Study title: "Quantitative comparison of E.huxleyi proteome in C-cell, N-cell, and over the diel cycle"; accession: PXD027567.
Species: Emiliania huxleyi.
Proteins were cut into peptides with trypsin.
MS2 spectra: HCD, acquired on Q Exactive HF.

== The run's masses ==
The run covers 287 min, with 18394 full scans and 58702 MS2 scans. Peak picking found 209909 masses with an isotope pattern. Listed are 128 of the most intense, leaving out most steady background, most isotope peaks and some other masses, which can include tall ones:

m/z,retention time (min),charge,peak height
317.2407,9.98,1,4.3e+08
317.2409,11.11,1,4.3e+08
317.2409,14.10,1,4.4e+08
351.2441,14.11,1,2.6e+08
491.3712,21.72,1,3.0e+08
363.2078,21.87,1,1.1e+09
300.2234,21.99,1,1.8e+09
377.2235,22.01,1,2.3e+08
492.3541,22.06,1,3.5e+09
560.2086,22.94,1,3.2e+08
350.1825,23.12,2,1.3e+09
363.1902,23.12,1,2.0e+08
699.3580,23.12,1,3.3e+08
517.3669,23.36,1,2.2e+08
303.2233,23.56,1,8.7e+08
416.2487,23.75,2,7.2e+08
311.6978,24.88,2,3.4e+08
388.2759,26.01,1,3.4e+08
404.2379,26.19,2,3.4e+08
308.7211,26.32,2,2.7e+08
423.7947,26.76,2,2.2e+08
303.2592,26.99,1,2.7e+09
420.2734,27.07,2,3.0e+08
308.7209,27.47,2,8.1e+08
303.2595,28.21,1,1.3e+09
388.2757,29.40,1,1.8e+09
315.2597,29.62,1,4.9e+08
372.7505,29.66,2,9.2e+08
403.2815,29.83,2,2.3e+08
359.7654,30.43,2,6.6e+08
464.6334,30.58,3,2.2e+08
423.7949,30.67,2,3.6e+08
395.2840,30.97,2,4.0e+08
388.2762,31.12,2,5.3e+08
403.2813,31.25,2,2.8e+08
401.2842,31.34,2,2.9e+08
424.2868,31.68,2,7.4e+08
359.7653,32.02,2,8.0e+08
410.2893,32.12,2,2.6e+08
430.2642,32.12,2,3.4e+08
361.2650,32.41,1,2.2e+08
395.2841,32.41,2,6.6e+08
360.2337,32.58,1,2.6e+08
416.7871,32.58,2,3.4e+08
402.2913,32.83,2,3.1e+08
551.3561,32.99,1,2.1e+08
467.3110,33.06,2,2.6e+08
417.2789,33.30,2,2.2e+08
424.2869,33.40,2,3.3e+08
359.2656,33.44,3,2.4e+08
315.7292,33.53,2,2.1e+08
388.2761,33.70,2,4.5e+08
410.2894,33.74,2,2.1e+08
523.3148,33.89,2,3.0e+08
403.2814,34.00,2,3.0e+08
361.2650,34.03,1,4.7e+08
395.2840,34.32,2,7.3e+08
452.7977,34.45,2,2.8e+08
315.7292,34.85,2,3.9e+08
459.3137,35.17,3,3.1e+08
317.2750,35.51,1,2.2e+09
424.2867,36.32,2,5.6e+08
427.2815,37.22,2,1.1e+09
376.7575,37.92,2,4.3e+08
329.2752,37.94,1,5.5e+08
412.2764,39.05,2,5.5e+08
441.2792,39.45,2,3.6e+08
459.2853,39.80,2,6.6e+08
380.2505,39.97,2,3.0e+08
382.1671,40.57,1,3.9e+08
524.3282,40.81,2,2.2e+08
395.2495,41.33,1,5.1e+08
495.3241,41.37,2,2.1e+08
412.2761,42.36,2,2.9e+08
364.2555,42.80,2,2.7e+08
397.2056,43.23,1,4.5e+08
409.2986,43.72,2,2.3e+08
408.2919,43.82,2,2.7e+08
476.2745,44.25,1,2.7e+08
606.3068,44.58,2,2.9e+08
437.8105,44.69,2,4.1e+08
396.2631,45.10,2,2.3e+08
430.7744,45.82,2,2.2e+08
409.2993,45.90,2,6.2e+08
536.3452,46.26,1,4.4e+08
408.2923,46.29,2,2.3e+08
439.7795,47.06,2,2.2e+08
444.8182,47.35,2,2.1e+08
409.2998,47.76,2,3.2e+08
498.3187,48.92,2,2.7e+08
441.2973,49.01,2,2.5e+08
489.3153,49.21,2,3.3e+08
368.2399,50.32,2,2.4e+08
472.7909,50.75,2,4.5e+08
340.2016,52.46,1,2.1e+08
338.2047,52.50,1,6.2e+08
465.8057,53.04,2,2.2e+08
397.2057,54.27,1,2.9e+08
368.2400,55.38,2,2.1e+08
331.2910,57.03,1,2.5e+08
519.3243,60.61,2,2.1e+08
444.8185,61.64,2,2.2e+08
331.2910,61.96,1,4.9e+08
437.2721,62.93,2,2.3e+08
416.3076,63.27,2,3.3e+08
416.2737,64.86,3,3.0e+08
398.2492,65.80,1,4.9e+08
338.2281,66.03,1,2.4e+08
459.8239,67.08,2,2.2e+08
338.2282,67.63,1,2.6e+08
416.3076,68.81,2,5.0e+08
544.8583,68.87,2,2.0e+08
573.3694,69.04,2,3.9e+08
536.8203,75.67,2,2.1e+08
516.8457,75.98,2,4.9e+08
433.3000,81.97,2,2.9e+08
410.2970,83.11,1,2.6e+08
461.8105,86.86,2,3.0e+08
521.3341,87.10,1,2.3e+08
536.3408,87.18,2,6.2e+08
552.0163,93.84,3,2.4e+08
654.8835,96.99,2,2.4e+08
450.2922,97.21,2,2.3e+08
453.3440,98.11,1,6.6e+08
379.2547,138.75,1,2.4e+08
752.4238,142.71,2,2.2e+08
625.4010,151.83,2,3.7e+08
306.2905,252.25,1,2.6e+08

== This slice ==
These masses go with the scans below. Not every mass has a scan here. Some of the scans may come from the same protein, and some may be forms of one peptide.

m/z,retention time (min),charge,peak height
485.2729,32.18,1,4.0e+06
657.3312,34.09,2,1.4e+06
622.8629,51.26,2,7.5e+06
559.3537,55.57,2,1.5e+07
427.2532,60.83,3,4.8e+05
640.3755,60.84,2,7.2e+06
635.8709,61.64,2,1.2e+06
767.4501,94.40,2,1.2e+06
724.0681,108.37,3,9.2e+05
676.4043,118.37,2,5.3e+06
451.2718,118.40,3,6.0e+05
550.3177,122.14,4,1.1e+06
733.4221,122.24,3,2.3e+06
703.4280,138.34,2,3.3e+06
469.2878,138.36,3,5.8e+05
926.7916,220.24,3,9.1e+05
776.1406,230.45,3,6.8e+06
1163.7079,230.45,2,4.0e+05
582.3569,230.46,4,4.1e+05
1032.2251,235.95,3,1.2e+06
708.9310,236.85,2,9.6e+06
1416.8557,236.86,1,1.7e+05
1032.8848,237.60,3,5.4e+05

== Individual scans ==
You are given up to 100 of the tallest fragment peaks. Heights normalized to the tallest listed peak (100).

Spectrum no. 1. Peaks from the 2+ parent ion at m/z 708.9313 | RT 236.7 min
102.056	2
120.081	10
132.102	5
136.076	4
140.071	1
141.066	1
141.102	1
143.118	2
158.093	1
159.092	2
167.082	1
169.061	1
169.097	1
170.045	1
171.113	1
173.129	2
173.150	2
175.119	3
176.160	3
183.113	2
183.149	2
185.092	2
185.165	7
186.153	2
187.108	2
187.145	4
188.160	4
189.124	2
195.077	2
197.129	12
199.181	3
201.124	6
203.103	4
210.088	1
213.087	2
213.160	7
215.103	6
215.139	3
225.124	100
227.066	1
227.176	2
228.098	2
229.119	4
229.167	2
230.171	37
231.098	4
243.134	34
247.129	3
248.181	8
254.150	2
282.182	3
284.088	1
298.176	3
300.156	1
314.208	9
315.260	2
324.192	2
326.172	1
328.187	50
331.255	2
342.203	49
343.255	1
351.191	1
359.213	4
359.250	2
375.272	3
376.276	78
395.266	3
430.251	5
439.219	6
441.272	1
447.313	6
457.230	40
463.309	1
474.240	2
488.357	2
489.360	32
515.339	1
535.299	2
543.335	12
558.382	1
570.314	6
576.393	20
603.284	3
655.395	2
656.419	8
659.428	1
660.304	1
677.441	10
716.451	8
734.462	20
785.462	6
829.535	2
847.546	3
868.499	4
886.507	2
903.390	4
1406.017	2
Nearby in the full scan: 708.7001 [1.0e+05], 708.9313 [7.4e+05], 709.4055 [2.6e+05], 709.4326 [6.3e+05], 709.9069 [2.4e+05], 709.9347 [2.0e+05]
Rank 1: [Acetyl]-SIVDLLGTSLK[TMT6plex] (near certain)
Marked peaks: b2-18 = 225.12; y1 = 376.28; int. IVD = 328.19; b3 = 342.20; b4 = 457.23; whole tag = 230.17; b2 = 243.13; y2 = 489.36; y5 = 734.46; y3 = 576.39; y4 = 677.44; a3 = 314.21; y5-18 = 716.45; int. IV-28 = 185.17; int. IV = 213.16; b5 = 570.31; int. SL = 201.12; b4-18 = 439.22; int. VD = 215.10; int. DL = 229.12; a2 = 215.14; int. LL-28 = 199.18; y6 = 847.55; a1 = 102.06; int. SL-28 = 173.13; y6-18 = 829.54; int. VD-28 = 187.11; b3-18 = 324.19; y1-17 = 359.25; int. SL-18 = 183.11; int. LL = 227.18; int. LG-28 = 143.12; int. LG = 171.11; int. IVDL = 441.27; y3-18 = 558.38; y4-18 = 659.43

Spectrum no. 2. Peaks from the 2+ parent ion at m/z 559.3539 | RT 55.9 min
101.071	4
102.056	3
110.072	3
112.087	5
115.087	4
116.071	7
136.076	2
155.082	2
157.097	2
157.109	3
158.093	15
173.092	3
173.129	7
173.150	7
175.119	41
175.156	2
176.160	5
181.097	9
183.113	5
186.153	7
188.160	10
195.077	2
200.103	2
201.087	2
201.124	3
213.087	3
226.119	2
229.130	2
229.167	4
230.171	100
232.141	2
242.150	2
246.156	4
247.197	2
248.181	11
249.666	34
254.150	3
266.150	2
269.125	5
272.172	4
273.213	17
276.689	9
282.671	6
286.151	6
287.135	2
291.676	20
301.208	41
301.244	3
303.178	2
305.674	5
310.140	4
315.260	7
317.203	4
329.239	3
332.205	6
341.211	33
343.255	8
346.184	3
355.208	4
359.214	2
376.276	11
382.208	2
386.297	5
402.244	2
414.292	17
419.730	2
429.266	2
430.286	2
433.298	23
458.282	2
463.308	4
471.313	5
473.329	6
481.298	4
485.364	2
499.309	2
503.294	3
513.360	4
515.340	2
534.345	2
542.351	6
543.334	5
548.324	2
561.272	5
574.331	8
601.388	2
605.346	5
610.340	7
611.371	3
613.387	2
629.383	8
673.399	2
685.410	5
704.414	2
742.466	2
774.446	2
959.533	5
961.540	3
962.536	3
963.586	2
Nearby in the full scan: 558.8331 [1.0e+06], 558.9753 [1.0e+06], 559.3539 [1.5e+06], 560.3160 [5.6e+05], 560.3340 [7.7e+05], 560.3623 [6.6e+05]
Rank 1: [TMT6plex]-ALVGDGK[TMT6plex] (near certain)
Marked peaks: whole tag = 230.17; b1 = 301.21; y2 = 433.30; b2 = 414.29; a1 = 273.21; y1 = 376.28; y4 = 605.35; b5 = 685.41; a2 = 386.30; b3 = 513.36; y5 = 704.41; y4^2+ = 303.18; a3 = 485.36; y3 = 548.32

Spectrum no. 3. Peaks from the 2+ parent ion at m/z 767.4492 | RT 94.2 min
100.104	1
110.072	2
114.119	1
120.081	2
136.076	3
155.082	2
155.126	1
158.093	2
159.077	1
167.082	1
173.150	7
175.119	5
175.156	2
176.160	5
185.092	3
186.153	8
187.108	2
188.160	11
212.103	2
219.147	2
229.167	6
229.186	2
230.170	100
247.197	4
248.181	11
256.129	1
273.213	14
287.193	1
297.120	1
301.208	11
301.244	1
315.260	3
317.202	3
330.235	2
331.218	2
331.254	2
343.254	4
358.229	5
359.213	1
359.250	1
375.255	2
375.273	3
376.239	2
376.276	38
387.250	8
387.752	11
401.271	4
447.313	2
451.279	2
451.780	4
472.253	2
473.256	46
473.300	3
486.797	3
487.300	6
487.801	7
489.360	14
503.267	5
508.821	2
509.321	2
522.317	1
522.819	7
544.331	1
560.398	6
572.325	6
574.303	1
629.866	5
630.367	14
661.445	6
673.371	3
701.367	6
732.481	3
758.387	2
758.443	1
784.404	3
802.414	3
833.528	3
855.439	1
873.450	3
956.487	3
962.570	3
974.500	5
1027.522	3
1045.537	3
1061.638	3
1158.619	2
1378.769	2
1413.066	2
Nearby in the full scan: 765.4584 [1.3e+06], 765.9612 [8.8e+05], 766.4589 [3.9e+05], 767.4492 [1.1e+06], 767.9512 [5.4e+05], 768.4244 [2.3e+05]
Rank 1: [TMT6plex]-AGDVETATALK[TMT6plex] (near certain)
Marked peaks: whole tag = 230.17; b3 = 473.26; y1 = 376.28; a1 = 273.21; y2 = 489.36; b1 = 301.21; b5 = 701.37; b4 = 572.33; y4 = 661.45; y3 = 560.40; b2 = 358.23; b8 = 974.50; b9 = 1045.54; y6 = 833.53; b8-18 = 956.49; y5 = 732.48; b7 = 873.45; y7 = 962.57; b6 = 802.41; y8 = 1061.64; a5 = 673.37; b9-18 = 1027.52; b6-18 = 784.40; a2 = 330.24; b10 = 1158.62; a4 = 544.33; precursor-18^2+ = 758.44; b7-18 = 855.44; y8-18^2+ = 522.32; y1-17 = 359.25

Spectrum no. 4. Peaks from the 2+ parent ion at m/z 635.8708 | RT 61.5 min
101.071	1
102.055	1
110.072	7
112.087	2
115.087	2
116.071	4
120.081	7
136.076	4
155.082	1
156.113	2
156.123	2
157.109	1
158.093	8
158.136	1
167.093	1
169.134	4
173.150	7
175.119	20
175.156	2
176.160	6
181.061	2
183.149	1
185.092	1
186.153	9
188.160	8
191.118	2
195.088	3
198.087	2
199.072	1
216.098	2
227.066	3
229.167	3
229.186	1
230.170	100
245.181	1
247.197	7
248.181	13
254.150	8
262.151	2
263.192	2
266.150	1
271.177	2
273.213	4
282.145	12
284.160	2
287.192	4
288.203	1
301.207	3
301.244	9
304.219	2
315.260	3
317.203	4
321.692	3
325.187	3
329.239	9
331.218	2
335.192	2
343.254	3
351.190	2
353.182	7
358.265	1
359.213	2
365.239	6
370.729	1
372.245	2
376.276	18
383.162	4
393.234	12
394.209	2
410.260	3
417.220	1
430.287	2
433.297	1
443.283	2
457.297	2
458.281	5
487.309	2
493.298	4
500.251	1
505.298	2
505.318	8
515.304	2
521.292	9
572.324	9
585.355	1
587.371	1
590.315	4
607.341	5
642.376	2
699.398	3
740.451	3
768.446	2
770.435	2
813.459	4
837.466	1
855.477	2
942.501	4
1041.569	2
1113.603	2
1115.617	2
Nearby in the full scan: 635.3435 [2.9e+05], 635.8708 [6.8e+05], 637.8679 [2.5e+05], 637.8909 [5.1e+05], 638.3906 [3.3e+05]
Rank 1: [TMT6plex]-VEGGPVSQIR (near certain)
Marked peaks: whole tag = 230.17; y1 = 175.12; a1 = 301.24; b1 = 329.24; b4 = 572.32; y1-17 = 158.09; b2 = 458.28; y8 = 813.46; y9 = 942.50; a6 = 740.45; y2-17 = 271.18; b3 = 515.30; a2 = 430.29; immonium R-17 = 112.09; b6 = 768.45; a3 = 487.31; b7 = 855.48; b7-18 = 837.47; y1-18 = 157.11; y2 = 288.20; immonium E = 102.06; immonium Q = 101.07

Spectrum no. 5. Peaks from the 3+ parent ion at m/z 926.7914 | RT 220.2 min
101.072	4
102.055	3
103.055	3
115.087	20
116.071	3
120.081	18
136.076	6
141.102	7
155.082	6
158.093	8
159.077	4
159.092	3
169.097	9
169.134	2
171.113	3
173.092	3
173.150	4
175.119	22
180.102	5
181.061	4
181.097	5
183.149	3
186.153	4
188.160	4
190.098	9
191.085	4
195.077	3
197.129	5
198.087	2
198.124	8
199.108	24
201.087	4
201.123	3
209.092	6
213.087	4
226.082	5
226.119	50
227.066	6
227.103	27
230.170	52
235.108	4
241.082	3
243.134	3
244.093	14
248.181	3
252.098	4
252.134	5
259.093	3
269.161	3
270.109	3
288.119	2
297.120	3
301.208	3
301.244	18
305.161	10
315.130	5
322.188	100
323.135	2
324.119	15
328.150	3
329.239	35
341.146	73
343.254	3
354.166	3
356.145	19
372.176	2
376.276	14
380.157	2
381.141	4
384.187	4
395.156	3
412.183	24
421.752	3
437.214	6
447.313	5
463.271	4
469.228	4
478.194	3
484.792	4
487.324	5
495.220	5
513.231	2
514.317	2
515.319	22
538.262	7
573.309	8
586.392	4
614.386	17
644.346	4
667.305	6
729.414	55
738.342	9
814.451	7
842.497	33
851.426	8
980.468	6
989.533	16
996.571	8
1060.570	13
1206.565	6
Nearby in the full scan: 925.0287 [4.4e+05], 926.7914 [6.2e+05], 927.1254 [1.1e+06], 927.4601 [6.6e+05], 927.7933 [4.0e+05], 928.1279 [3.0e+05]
Rank 1: [TMT6plex]-VWVDLM[Oxidation]APQDATPEELAETDFR (near certain)
Marked peaks: y2 = 322.19; int. PQD = 341.15; b4 = 729.41; whole tag = 230.17; int. PQ = 226.12; b1 = 329.24; b5 = 842.50; int. PE = 227.10; int. TP = 199.11; int. APQD = 412.18; b2 = 515.32; y1 = 175.12; int. PEE = 356.15; a1 = 301.24; immonium F = 120.08; b3 = 614.39; b6 = 989.53; int. QD = 244.09; b7 = 1060.57; y2-17 = 305.16; y6 = 738.34; int. AP = 169.10; y1-17 = 158.09; int. PQ-28 = 198.12; b7-64 = 996.57; y7 = 851.43; y4 = 538.26; int. AP-28 = 141.10; y10 = 1206.57; y5 = 667.31; int. AT-18 = 155.08; y8 = 980.47; y3 = 437.21; int. PE-18 = 209.09; a2 = 487.32; int. TP-18 = 181.10; int. QDA = 315.13; int. PEEL = 469.23; int. AE = 201.09; immonium Q = 101.07; a3 = 586.39; int. EE-18 = 241.08; int. AT = 173.09; immonium W = 159.09; int. EE = 259.09; int. DAT-18 = 270.11; int. TP-28 = 171.11; immonium E = 102.06; int. EEL-18 = 354.17; int. EL = 243.13; int. TPE = 328.15; int. EEL = 372.18; int. PQDAT = 513.23; int. DAT = 288.12

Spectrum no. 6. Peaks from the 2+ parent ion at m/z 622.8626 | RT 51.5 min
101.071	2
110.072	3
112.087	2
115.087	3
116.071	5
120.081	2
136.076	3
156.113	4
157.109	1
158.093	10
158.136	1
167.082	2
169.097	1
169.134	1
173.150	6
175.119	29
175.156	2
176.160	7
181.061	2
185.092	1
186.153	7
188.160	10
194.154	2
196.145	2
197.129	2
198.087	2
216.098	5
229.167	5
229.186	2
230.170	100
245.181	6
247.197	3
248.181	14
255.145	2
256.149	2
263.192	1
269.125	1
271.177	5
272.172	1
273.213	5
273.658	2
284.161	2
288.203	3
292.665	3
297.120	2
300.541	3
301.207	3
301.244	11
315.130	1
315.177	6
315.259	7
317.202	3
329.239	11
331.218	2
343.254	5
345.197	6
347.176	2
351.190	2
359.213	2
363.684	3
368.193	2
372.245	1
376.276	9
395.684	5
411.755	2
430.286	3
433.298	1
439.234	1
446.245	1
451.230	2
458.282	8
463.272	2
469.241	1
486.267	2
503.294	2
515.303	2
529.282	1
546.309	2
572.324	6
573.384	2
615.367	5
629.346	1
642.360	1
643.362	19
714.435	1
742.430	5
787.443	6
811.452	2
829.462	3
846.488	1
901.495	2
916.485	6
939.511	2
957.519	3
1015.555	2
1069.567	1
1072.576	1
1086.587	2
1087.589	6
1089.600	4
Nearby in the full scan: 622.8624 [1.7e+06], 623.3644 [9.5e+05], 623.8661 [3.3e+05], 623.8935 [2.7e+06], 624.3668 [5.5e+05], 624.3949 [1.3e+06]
Rank 1: [TMT6plex]-VEGGAVSQIR (near certain)
Marked peaks: whole tag = 230.17; y1 = 175.12; b5 = 643.36; b1 = 329.24; a1 = 301.24; y1-17 = 158.09; b2 = 458.28; b4 = 572.32; y9 = 916.49; y8 = 787.44; a5 = 615.37; y2-17 = 271.18; b6 = 742.43; y2 = 288.20; a2 = 430.29; b8 = 957.52; b7 = 829.46; immonium Q = 101.07; immonium R-17 = 112.09; b3 = 515.30; b8-18 = 939.51; b7-18 = 811.45; y4 = 503.29; y4-17 = 486.27; y1-18 = 157.11; int. EGGA = 315.13; a6 = 714.44

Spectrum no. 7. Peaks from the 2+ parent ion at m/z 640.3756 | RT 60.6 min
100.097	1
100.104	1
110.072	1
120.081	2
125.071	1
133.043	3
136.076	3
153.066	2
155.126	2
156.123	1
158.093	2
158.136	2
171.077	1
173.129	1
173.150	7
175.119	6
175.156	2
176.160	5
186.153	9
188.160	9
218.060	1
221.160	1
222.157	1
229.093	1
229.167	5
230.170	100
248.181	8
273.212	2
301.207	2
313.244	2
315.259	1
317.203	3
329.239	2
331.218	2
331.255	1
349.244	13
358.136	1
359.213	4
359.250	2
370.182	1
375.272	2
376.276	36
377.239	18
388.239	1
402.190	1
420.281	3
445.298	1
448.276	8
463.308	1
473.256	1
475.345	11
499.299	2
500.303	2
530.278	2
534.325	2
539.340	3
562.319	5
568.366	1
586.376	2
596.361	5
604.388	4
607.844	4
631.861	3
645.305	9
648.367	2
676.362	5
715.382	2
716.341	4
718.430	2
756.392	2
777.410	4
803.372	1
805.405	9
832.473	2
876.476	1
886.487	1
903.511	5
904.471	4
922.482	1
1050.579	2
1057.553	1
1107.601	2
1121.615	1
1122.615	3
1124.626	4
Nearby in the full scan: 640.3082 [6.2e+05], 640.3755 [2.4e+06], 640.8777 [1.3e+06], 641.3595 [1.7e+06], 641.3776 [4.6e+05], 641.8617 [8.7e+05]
Rank 1: [TMT6plex]-FANNEVK[TMT6plex] (near certain)
Marked peaks: whole tag = 230.17; y1 = 376.28; b1 = 377.24; a1 = 349.24; y2 = 475.35; b5 = 805.41; b2 = 448.28; b4 = 676.36; y6 = 903.51; b3 = 562.32; b6 = 904.47; a5 = 777.41; y3 = 604.39; a2 = 420.28; precursor-17^2+ = 631.86; y4 = 718.43; y5 = 832.47; immonium F = 120.08; y3-18 = 586.38; a4 = 648.37; y1-17 = 359.25; a3 = 534.33; y6-17 = 886.49; a6 = 876.48; int. NNE = 358.14

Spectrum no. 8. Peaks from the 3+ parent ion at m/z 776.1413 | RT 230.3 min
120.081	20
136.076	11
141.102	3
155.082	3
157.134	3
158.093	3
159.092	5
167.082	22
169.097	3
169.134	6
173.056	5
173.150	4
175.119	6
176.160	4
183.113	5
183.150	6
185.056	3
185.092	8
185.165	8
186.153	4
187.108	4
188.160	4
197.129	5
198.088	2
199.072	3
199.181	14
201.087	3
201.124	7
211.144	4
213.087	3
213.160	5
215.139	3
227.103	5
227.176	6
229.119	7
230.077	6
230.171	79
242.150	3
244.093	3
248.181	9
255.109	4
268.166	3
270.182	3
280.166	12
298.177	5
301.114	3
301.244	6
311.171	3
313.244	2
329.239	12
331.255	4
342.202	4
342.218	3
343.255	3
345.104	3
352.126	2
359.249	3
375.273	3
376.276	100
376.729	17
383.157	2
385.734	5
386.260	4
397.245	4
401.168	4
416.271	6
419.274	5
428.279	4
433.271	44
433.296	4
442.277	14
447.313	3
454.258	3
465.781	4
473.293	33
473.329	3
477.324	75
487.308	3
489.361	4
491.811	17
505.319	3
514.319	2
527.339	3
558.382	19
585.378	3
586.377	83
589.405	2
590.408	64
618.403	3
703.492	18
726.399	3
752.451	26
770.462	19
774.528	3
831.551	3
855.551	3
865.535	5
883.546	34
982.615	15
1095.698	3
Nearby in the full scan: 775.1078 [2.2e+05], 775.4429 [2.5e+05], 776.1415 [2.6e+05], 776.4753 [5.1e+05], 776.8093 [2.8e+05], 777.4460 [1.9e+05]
Rank 1: [TMT6plex]-VSGIPSLVLLDGDGAIITK[TMT6plex] (near certain)
Marked peaks: y1 = 376.28; b4 = 586.38; whole tag = 230.17; y2 = 477.32; y3 = 590.41; b7 = 883.55; b3 = 473.29; b6-18 = 752.45; int. PS-18 = 167.08; a4 = 558.38; b6 = 770.46; y4 = 703.49; b8 = 982.62; int. LL-28 = 199.18; int. IPS-18 = 280.17; b1 = 329.24; int. LV-28 = 185.17; int. PS = 185.09; int. LD = 229.12; int. SL = 201.12; int. LL = 227.18; int. GDG = 230.08; int. IP-28 = 183.15; b2 = 416.27; a1 = 301.24; int. SL-18 = 183.11; b7-18 = 865.54; int. IT-18 = 197.13; int. DG = 173.06; int. IPS = 298.18; int. LV = 213.16; int. IP = 211.14; int. LDGD = 401.17; int. PSLV = 397.25; int. LLD = 342.20; int. GAI = 242.15; y6 = 831.55; int. DGA = 244.09; int. DGDG = 345.10; y1-17 = 359.25; b9 = 1095.70; y5 = 774.53; int. GIP = 268.17; a7 = 855.55; int. IT = 215.14; int. GDGA = 301.11

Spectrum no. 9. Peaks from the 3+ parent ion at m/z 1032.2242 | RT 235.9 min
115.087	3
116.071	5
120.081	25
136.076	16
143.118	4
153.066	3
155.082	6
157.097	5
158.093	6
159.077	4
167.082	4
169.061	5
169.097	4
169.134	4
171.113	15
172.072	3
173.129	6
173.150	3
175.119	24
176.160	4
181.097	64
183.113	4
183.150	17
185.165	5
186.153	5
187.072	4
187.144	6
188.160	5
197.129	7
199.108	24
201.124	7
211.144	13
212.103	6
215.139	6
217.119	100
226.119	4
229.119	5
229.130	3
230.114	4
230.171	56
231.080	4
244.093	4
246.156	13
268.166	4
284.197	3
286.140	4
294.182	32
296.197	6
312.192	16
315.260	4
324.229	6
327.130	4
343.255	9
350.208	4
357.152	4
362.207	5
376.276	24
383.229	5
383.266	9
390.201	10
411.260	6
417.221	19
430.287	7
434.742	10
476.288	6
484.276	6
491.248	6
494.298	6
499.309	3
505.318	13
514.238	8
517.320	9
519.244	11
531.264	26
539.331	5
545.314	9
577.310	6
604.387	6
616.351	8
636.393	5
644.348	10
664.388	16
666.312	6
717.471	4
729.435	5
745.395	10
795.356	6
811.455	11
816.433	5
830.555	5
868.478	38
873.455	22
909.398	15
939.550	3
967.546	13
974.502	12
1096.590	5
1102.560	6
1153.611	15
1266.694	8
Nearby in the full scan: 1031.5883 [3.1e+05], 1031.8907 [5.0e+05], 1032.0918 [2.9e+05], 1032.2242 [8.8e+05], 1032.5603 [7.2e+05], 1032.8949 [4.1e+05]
Rank 1: [TMT6plex]-LSSFFGVEGIPTLVTVDGATGATINGNAR as its M+1 isotope (near certain)
Marked peaks: whole tag = 230.17; b6 = 868.48; int. IPT-18 = 294.18; y5 = 531.26; immonium F = 120.08; y1 = 175.12; y9 = 873.46; y4 = 417.22; int. IPT = 312.19; b4 = 664.39; b9 = 1153.61; b7 = 967.55; y2 = 246.16; y10 = 974.50; b5 = 811.46; y7 = 745.40; y6 = 644.35; b3 = 517.32; b1 = 343.26; y5-17 = 514.24; b10 = 1266.69; b2 = 430.29; int. GAT-18 = 212.10; int. PTLV = 411.26; y1-17 = 158.09; y12 = 1102.56; a4 = 636.39; b8 = 1096.59; y8 = 816.43; int. GVE = 286.14; a1 = 315.26; int. GAT = 230.11; int. DGA = 244.09; int. NGNA = 357.15; int. GIP = 268.17; y2-17 = 229.13; b3-18 = 499.31; a7 = 939.55

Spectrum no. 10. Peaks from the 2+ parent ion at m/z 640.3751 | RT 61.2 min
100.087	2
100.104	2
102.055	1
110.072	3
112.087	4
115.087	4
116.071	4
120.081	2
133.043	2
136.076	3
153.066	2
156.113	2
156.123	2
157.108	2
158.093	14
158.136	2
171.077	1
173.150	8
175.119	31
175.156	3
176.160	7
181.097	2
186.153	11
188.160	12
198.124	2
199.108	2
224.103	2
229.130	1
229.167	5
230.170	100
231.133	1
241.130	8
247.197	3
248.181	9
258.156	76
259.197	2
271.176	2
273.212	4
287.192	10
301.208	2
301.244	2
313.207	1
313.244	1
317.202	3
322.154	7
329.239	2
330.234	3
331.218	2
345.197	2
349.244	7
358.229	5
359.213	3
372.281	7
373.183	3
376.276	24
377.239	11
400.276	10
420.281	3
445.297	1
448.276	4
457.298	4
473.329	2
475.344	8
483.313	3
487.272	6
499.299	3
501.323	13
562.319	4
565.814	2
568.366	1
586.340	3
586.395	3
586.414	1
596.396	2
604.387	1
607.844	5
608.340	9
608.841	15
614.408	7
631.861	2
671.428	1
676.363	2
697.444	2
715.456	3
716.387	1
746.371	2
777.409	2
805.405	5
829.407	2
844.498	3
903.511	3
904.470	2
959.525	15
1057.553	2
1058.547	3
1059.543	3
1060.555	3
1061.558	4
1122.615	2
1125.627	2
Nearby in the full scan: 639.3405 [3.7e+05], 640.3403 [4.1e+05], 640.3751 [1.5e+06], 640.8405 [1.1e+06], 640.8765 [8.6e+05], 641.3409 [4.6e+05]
The same precursor as scan 7. The peaks in common include scan 7's b3, b4, b5, b6, y1, y2, y3 and y6.
Rank 1: [TMT6plex]-FANNEVK[TMT6plex] (very likely)
Marked peaks: whole tag = 230.17; y1 = 376.28; b1 = 377.24; y2 = 475.34; a1 = 349.24; b5 = 805.41; b2 = 448.28; b3 = 562.32; y6 = 903.51; a2 = 420.28; b4 = 676.36; immonium F = 120.08; b6 = 904.47; precursor-17^2+ = 631.86; a5 = 777.41; y3 = 604.39; immonium E = 102.06

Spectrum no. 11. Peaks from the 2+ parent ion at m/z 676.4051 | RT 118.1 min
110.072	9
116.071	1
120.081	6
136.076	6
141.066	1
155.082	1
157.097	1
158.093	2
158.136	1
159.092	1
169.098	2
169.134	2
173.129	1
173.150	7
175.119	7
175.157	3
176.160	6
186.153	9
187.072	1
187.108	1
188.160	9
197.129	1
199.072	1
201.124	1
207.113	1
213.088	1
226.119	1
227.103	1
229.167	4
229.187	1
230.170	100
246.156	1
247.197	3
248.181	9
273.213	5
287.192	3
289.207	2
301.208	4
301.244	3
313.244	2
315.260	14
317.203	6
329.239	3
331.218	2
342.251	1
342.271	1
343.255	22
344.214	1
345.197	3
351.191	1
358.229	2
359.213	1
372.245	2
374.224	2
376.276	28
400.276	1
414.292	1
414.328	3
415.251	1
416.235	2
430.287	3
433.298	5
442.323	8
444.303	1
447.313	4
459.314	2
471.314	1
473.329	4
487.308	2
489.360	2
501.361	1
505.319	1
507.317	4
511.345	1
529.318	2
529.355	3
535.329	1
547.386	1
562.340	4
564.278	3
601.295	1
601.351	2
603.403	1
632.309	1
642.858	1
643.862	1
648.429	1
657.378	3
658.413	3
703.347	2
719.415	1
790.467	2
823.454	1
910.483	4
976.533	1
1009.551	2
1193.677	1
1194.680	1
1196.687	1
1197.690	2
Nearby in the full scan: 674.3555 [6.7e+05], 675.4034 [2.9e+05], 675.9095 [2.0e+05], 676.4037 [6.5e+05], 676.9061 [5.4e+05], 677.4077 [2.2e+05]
Rank 1: [TMT6plex]-LVSFNGEK[TMT6plex] (near certain)
Marked peaks: whole tag = 230.17; y1 = 376.28; b1 = 343.26; a1 = 315.26; b2 = 442.32; immonium F = 120.08; y6 = 910.48; y3 = 562.34; b3 = 529.36; b4-18 = 658.41; a2 = 414.33; y7 = 1009.55; b5 = 790.47; y2-18 = 487.31; y2 = 505.32; b3-18 = 511.35; b7 = 976.53; y5 = 823.45; a3 = 501.36

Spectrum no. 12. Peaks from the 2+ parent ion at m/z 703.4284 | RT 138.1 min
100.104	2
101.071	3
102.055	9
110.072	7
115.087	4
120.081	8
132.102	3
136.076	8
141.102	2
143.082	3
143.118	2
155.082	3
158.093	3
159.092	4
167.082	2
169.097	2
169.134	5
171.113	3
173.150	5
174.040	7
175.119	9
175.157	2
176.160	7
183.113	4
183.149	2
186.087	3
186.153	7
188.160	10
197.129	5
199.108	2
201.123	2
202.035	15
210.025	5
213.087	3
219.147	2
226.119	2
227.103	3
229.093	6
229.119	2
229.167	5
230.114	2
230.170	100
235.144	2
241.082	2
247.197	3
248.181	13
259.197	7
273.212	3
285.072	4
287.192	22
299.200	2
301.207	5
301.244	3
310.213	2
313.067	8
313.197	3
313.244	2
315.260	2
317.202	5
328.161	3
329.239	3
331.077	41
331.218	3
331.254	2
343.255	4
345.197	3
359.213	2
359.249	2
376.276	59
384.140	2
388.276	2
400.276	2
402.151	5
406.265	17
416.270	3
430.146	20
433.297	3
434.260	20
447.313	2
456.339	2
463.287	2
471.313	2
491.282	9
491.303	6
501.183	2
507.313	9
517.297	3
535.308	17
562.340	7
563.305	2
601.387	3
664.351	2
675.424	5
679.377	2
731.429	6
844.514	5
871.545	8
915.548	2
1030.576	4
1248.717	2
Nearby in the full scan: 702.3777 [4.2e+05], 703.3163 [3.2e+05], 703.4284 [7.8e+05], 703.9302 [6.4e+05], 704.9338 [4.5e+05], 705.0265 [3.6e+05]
Rank 1: [TMT6plex]-GFTPVLADK[TMT6plex] (near certain)
Marked peaks: whole tag = 230.17; y1 = 376.28; b1 = 287.19; b2 = 434.26; a2 = 406.27; b3 = 535.31; a3 = 507.31; immonium F = 120.08; y6 = 871.55; a1 = 259.20; y3 = 562.34; b5 = 731.43; y2 = 491.30; y4 = 675.42; b6 = 844.51; b8 = 1030.58; b3-18 = 517.30; b7 = 915.55; y1-17 = 359.25; int. PVL = 310.21

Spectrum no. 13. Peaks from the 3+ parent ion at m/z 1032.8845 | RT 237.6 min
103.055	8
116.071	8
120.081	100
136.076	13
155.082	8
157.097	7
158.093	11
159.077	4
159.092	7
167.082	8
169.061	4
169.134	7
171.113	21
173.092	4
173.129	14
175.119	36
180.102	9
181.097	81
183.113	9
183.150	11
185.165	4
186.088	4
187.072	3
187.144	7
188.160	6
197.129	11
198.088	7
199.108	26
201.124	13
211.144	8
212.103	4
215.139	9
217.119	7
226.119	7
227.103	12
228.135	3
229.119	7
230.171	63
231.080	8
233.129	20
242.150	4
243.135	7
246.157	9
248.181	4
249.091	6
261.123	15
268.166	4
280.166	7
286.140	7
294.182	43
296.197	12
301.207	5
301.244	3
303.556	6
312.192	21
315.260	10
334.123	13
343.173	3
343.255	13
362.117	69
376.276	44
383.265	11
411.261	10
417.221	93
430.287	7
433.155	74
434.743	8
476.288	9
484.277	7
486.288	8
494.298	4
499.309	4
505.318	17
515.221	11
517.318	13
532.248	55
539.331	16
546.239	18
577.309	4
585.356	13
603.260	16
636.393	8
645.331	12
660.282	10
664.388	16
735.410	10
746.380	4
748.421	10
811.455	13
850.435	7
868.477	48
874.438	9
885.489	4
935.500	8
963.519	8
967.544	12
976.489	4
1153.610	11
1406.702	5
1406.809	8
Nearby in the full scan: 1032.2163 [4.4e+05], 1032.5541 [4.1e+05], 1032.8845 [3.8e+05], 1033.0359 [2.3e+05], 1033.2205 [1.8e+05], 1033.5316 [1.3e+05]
Rank 1: [TMT6plex]-LSSFFGVEGIPTLVTVDGATGATIN[Deamidated]GNAR as its M+2 isotope (very likely)
Marked peaks: immonium F = 120.08; y4 = 417.22; whole tag = 230.17; y5 = 532.25; b6 = 868.48; int. IPT-18 = 294.18; y1 = 175.12; int. IPT = 312.19; b4 = 664.39; b1 = 343.26; b5 = 811.46; b3 = 517.32; b7 = 967.54; y6 = 645.33; y1-17 = 158.09; y5-17 = 515.22; b9 = 1153.61; int. PTLV = 411.26; a1 = 315.26; y2 = 246.16; y9 = 874.44; a4 = 636.39; b2 = 430.29; int. GVE = 286.14; y7 = 746.38; int. GIP = 268.17; b3-18 = 499.31; y3-17 = 343.17

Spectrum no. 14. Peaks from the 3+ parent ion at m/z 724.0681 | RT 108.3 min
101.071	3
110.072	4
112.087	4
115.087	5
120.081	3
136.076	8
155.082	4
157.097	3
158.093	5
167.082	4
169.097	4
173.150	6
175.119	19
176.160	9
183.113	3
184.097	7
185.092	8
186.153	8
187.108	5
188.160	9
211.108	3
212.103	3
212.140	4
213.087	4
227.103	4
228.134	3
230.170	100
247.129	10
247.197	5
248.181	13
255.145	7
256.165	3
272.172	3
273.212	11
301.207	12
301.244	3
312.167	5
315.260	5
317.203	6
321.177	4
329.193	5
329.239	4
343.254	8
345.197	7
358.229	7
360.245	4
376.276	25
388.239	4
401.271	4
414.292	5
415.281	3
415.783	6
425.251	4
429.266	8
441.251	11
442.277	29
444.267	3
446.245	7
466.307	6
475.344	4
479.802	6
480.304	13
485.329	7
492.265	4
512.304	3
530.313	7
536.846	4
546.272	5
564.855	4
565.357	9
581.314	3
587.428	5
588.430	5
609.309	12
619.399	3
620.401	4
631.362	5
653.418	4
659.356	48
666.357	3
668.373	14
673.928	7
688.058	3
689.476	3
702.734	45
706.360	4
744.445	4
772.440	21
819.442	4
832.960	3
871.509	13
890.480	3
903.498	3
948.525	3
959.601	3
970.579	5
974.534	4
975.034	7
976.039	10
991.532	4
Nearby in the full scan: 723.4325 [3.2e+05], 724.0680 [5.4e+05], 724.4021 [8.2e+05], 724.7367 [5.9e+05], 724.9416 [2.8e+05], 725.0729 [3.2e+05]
Rank 1: [TMT6plex]-AGATEIVVQTM[Oxidation]RPELGPR (near certain)
Marked peaks: whole tag = 230.17; b5 = 659.36; precursor-64^3+ = 702.73; y4 = 442.28; b6 = 772.44; y1 = 175.12; y6 = 668.37; b7 = 871.51; b1 = 301.21; a1 = 273.21; b3 = 429.27; y2-17 = 255.15; b4 = 530.31; b2 = 358.23; y3-17 = 312.17; b8 = 970.58; y3 = 329.19; a5 = 631.36; y1-17 = 158.09; immonium R-17 = 112.09; a6 = 744.45; y4-17 = 425.25; a3 = 401.27; y15^3+ = 581.31; b4-18 = 512.30; y2 = 272.17; immonium Q = 101.07

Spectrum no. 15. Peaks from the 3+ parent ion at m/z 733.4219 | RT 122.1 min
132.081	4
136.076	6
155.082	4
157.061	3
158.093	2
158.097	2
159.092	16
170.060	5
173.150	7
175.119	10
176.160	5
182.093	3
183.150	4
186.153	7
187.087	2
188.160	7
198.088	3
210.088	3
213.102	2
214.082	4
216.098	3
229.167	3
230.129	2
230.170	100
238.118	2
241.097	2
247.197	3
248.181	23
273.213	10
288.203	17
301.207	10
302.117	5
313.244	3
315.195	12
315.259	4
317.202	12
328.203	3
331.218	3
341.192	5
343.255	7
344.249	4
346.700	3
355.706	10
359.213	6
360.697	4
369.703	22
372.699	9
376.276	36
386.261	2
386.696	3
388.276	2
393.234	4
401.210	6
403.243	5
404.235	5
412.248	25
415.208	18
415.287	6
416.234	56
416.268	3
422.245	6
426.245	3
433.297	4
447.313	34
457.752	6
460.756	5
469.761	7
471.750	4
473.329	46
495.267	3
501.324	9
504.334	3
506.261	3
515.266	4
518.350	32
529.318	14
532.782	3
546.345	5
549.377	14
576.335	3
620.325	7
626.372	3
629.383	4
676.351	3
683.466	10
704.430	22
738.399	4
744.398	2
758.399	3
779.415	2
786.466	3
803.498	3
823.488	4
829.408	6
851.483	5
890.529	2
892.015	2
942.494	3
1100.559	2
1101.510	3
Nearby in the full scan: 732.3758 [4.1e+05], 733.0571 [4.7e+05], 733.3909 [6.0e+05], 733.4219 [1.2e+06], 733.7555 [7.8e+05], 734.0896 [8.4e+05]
Rank 1: [TMT6plex]-ADPLC[Carbamidomethyl]AEDGK[TMT6plex]PLPK[TMT6plex] (very likely)
Marked peaks: whole tag = 230.17; b2 = 416.23; y2 = 473.33; y1 = 376.28; y6^2+ = 549.38; y4 = 683.47; b1 = 301.21; a1 = 273.21; b10^2+ = 758.40; b8 = 1101.51; b4 = 626.37; y12^2+ = 892.02

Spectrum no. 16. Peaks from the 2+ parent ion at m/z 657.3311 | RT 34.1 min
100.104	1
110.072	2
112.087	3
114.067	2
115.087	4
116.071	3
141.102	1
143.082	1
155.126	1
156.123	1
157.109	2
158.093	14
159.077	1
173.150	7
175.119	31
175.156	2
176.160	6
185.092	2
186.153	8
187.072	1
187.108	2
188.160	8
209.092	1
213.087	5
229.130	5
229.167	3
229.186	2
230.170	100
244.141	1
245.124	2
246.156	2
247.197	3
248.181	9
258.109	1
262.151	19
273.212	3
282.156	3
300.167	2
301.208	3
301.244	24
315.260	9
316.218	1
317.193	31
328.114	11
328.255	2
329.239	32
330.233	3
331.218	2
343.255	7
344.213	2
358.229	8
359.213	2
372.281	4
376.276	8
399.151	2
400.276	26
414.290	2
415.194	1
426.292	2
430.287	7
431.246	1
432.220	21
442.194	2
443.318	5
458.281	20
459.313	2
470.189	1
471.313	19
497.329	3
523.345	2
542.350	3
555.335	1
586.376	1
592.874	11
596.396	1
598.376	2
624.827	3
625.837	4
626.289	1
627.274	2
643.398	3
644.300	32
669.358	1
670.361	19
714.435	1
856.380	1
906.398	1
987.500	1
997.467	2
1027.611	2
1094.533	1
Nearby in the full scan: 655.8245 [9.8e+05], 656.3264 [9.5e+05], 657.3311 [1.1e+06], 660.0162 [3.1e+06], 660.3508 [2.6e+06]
Rank 1: [TMT6plex]-VEPDPDDAAR (near certain)
Marked peaks: whole tag = 230.17; b1 = 329.24; y6 = 644.30; y3 = 317.19; y1 = 175.12; a1 = 301.24; y4 = 432.22; b2 = 458.28; b4 = 670.36; y1-17 = 158.09; int. DPD = 328.11; a2 = 430.29; y2-17 = 229.13; immonium R-17 = 112.09; int. PDDA = 399.15; b7 = 997.47; y1-18 = 157.11; y2 = 246.16; y3-17 = 300.17; y6-17 = 627.27; y6-18 = 626.29; y4-17 = 415.19; int. DAA = 258.11; y8 = 856.38; int. PDDAA = 470.19; b3 = 555.34

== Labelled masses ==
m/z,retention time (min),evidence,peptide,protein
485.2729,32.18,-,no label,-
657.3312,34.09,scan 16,[TMT6plex]-VEPDPDDAAR,Transglutaminase-like domain-containing protein (A0A7S3WQE7)
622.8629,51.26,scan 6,[TMT6plex]-VEGGAVSQIR,a variant or close relative of Thioredoxin domain-containing protein (A0A6V2YBI4)
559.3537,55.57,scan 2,[TMT6plex]-ALVGDGK[TMT6plex],Thioredoxin domain-containing protein (A0A6V2YBI4)
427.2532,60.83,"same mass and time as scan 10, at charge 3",[TMT6plex]-FANNEVK[TMT6plex],Transglutaminase-like domain-containing protein (A0A7S3WQE7)
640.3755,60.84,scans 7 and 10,[TMT6plex]-FANNEVK[TMT6plex],Transglutaminase-like domain-containing protein (A0A7S3WQE7)
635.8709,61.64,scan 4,[TMT6plex]-VEGGPVSQIR,Thioredoxin domain-containing protein (A0A6V2YBI4)
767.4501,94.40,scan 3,[TMT6plex]-AGDVETATALK[TMT6plex],Thioredoxin domain-containing protein (A0A6V2YBI4)
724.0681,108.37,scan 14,[TMT6plex]-AGATEIVVQTM[Oxidation]RPELGPR,Transglutaminase-like domain-containing protein (A0A7S3WQE7)
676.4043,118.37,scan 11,[TMT6plex]-LVSFNGEK[TMT6plex],Transglutaminase-like domain-containing protein (A0A7S3WQE7)
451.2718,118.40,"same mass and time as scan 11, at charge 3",[TMT6plex]-LVSFNGEK[TMT6plex],Transglutaminase-like domain-containing protein (A0A7S3WQE7)
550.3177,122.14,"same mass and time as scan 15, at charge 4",[TMT6plex]-ADPLC[Carbamidomethyl]AEDGK[TMT6plex]PLPK[TMT6plex],Transglutaminase-like domain-containing protein (A0A7S3WQE7)
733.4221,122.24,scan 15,[TMT6plex]-ADPLC[Carbamidomethyl]AEDGK[TMT6plex]PLPK[TMT6plex],Transglutaminase-like domain-containing protein (A0A7S3WQE7)
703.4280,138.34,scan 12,[TMT6plex]-GFTPVLADK[TMT6plex],Thioredoxin domain-containing protein (A0A6V2YBI4)
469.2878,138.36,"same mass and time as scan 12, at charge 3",[TMT6plex]-GFTPVLADK[TMT6plex],Thioredoxin domain-containing protein (A0A6V2YBI4)
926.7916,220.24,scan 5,[TMT6plex]-VWVDLM[Oxidation]APQDATPEELAETDFR,Transglutaminase-like domain-containing protein (A0A7S3WQE7)
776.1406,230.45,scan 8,[TMT6plex]-VSGIPSLVLLDGDGAIITK[TMT6plex],Thioredoxin domain-containing protein (A0A6V2YBI4)
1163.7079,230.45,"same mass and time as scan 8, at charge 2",[TMT6plex]-VSGIPSLVLLDGDGAIITK[TMT6plex],Thioredoxin domain-containing protein (A0A6V2YBI4)
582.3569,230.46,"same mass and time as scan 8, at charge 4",[TMT6plex]-VSGIPSLVLLDGDGAIITK[TMT6plex],Thioredoxin domain-containing protein (A0A6V2YBI4)
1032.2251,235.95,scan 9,[TMT6plex]-LSSFFGVEGIPTLVTVDGATGATINGNAR as its M+1 isotope,Thioredoxin domain-containing protein (A0A6V2YBI4)
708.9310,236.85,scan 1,[Acetyl]-SIVDLLGTSLK[TMT6plex],Thioredoxin domain-containing protein (A0A6V2YBI4)
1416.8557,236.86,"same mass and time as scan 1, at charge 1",[Acetyl]-SIVDLLGTSLK[TMT6plex],Thioredoxin domain-containing protein (A0A6V2YBI4)
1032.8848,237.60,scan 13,[TMT6plex]-LSSFFGVEGIPTLVTVDGATGATIN[Deamidated]GNAR as its M+2 isotope,Thioredoxin domain-containing protein (A0A6V2YBI4)

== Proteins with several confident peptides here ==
- Scans 1, 2, 3, 4, 6, 8, 9, 12 and 13: 8 peptides of Thioredoxin domain-containing protein (EHUX00137_LOCUS44975, A0A6V2YBI4) or of its close relatives.
- Scans 5, 7, 10, 11, 14, 15 and 16: 6 peptides of Transglutaminase-like domain-containing protein (EHUX00137_LOCUS30623, A0A7S3WQE7). These scans cover residues 162-168, 180-187, 216-233, 370-379, 382-403 and 423-436 of its 612 residues.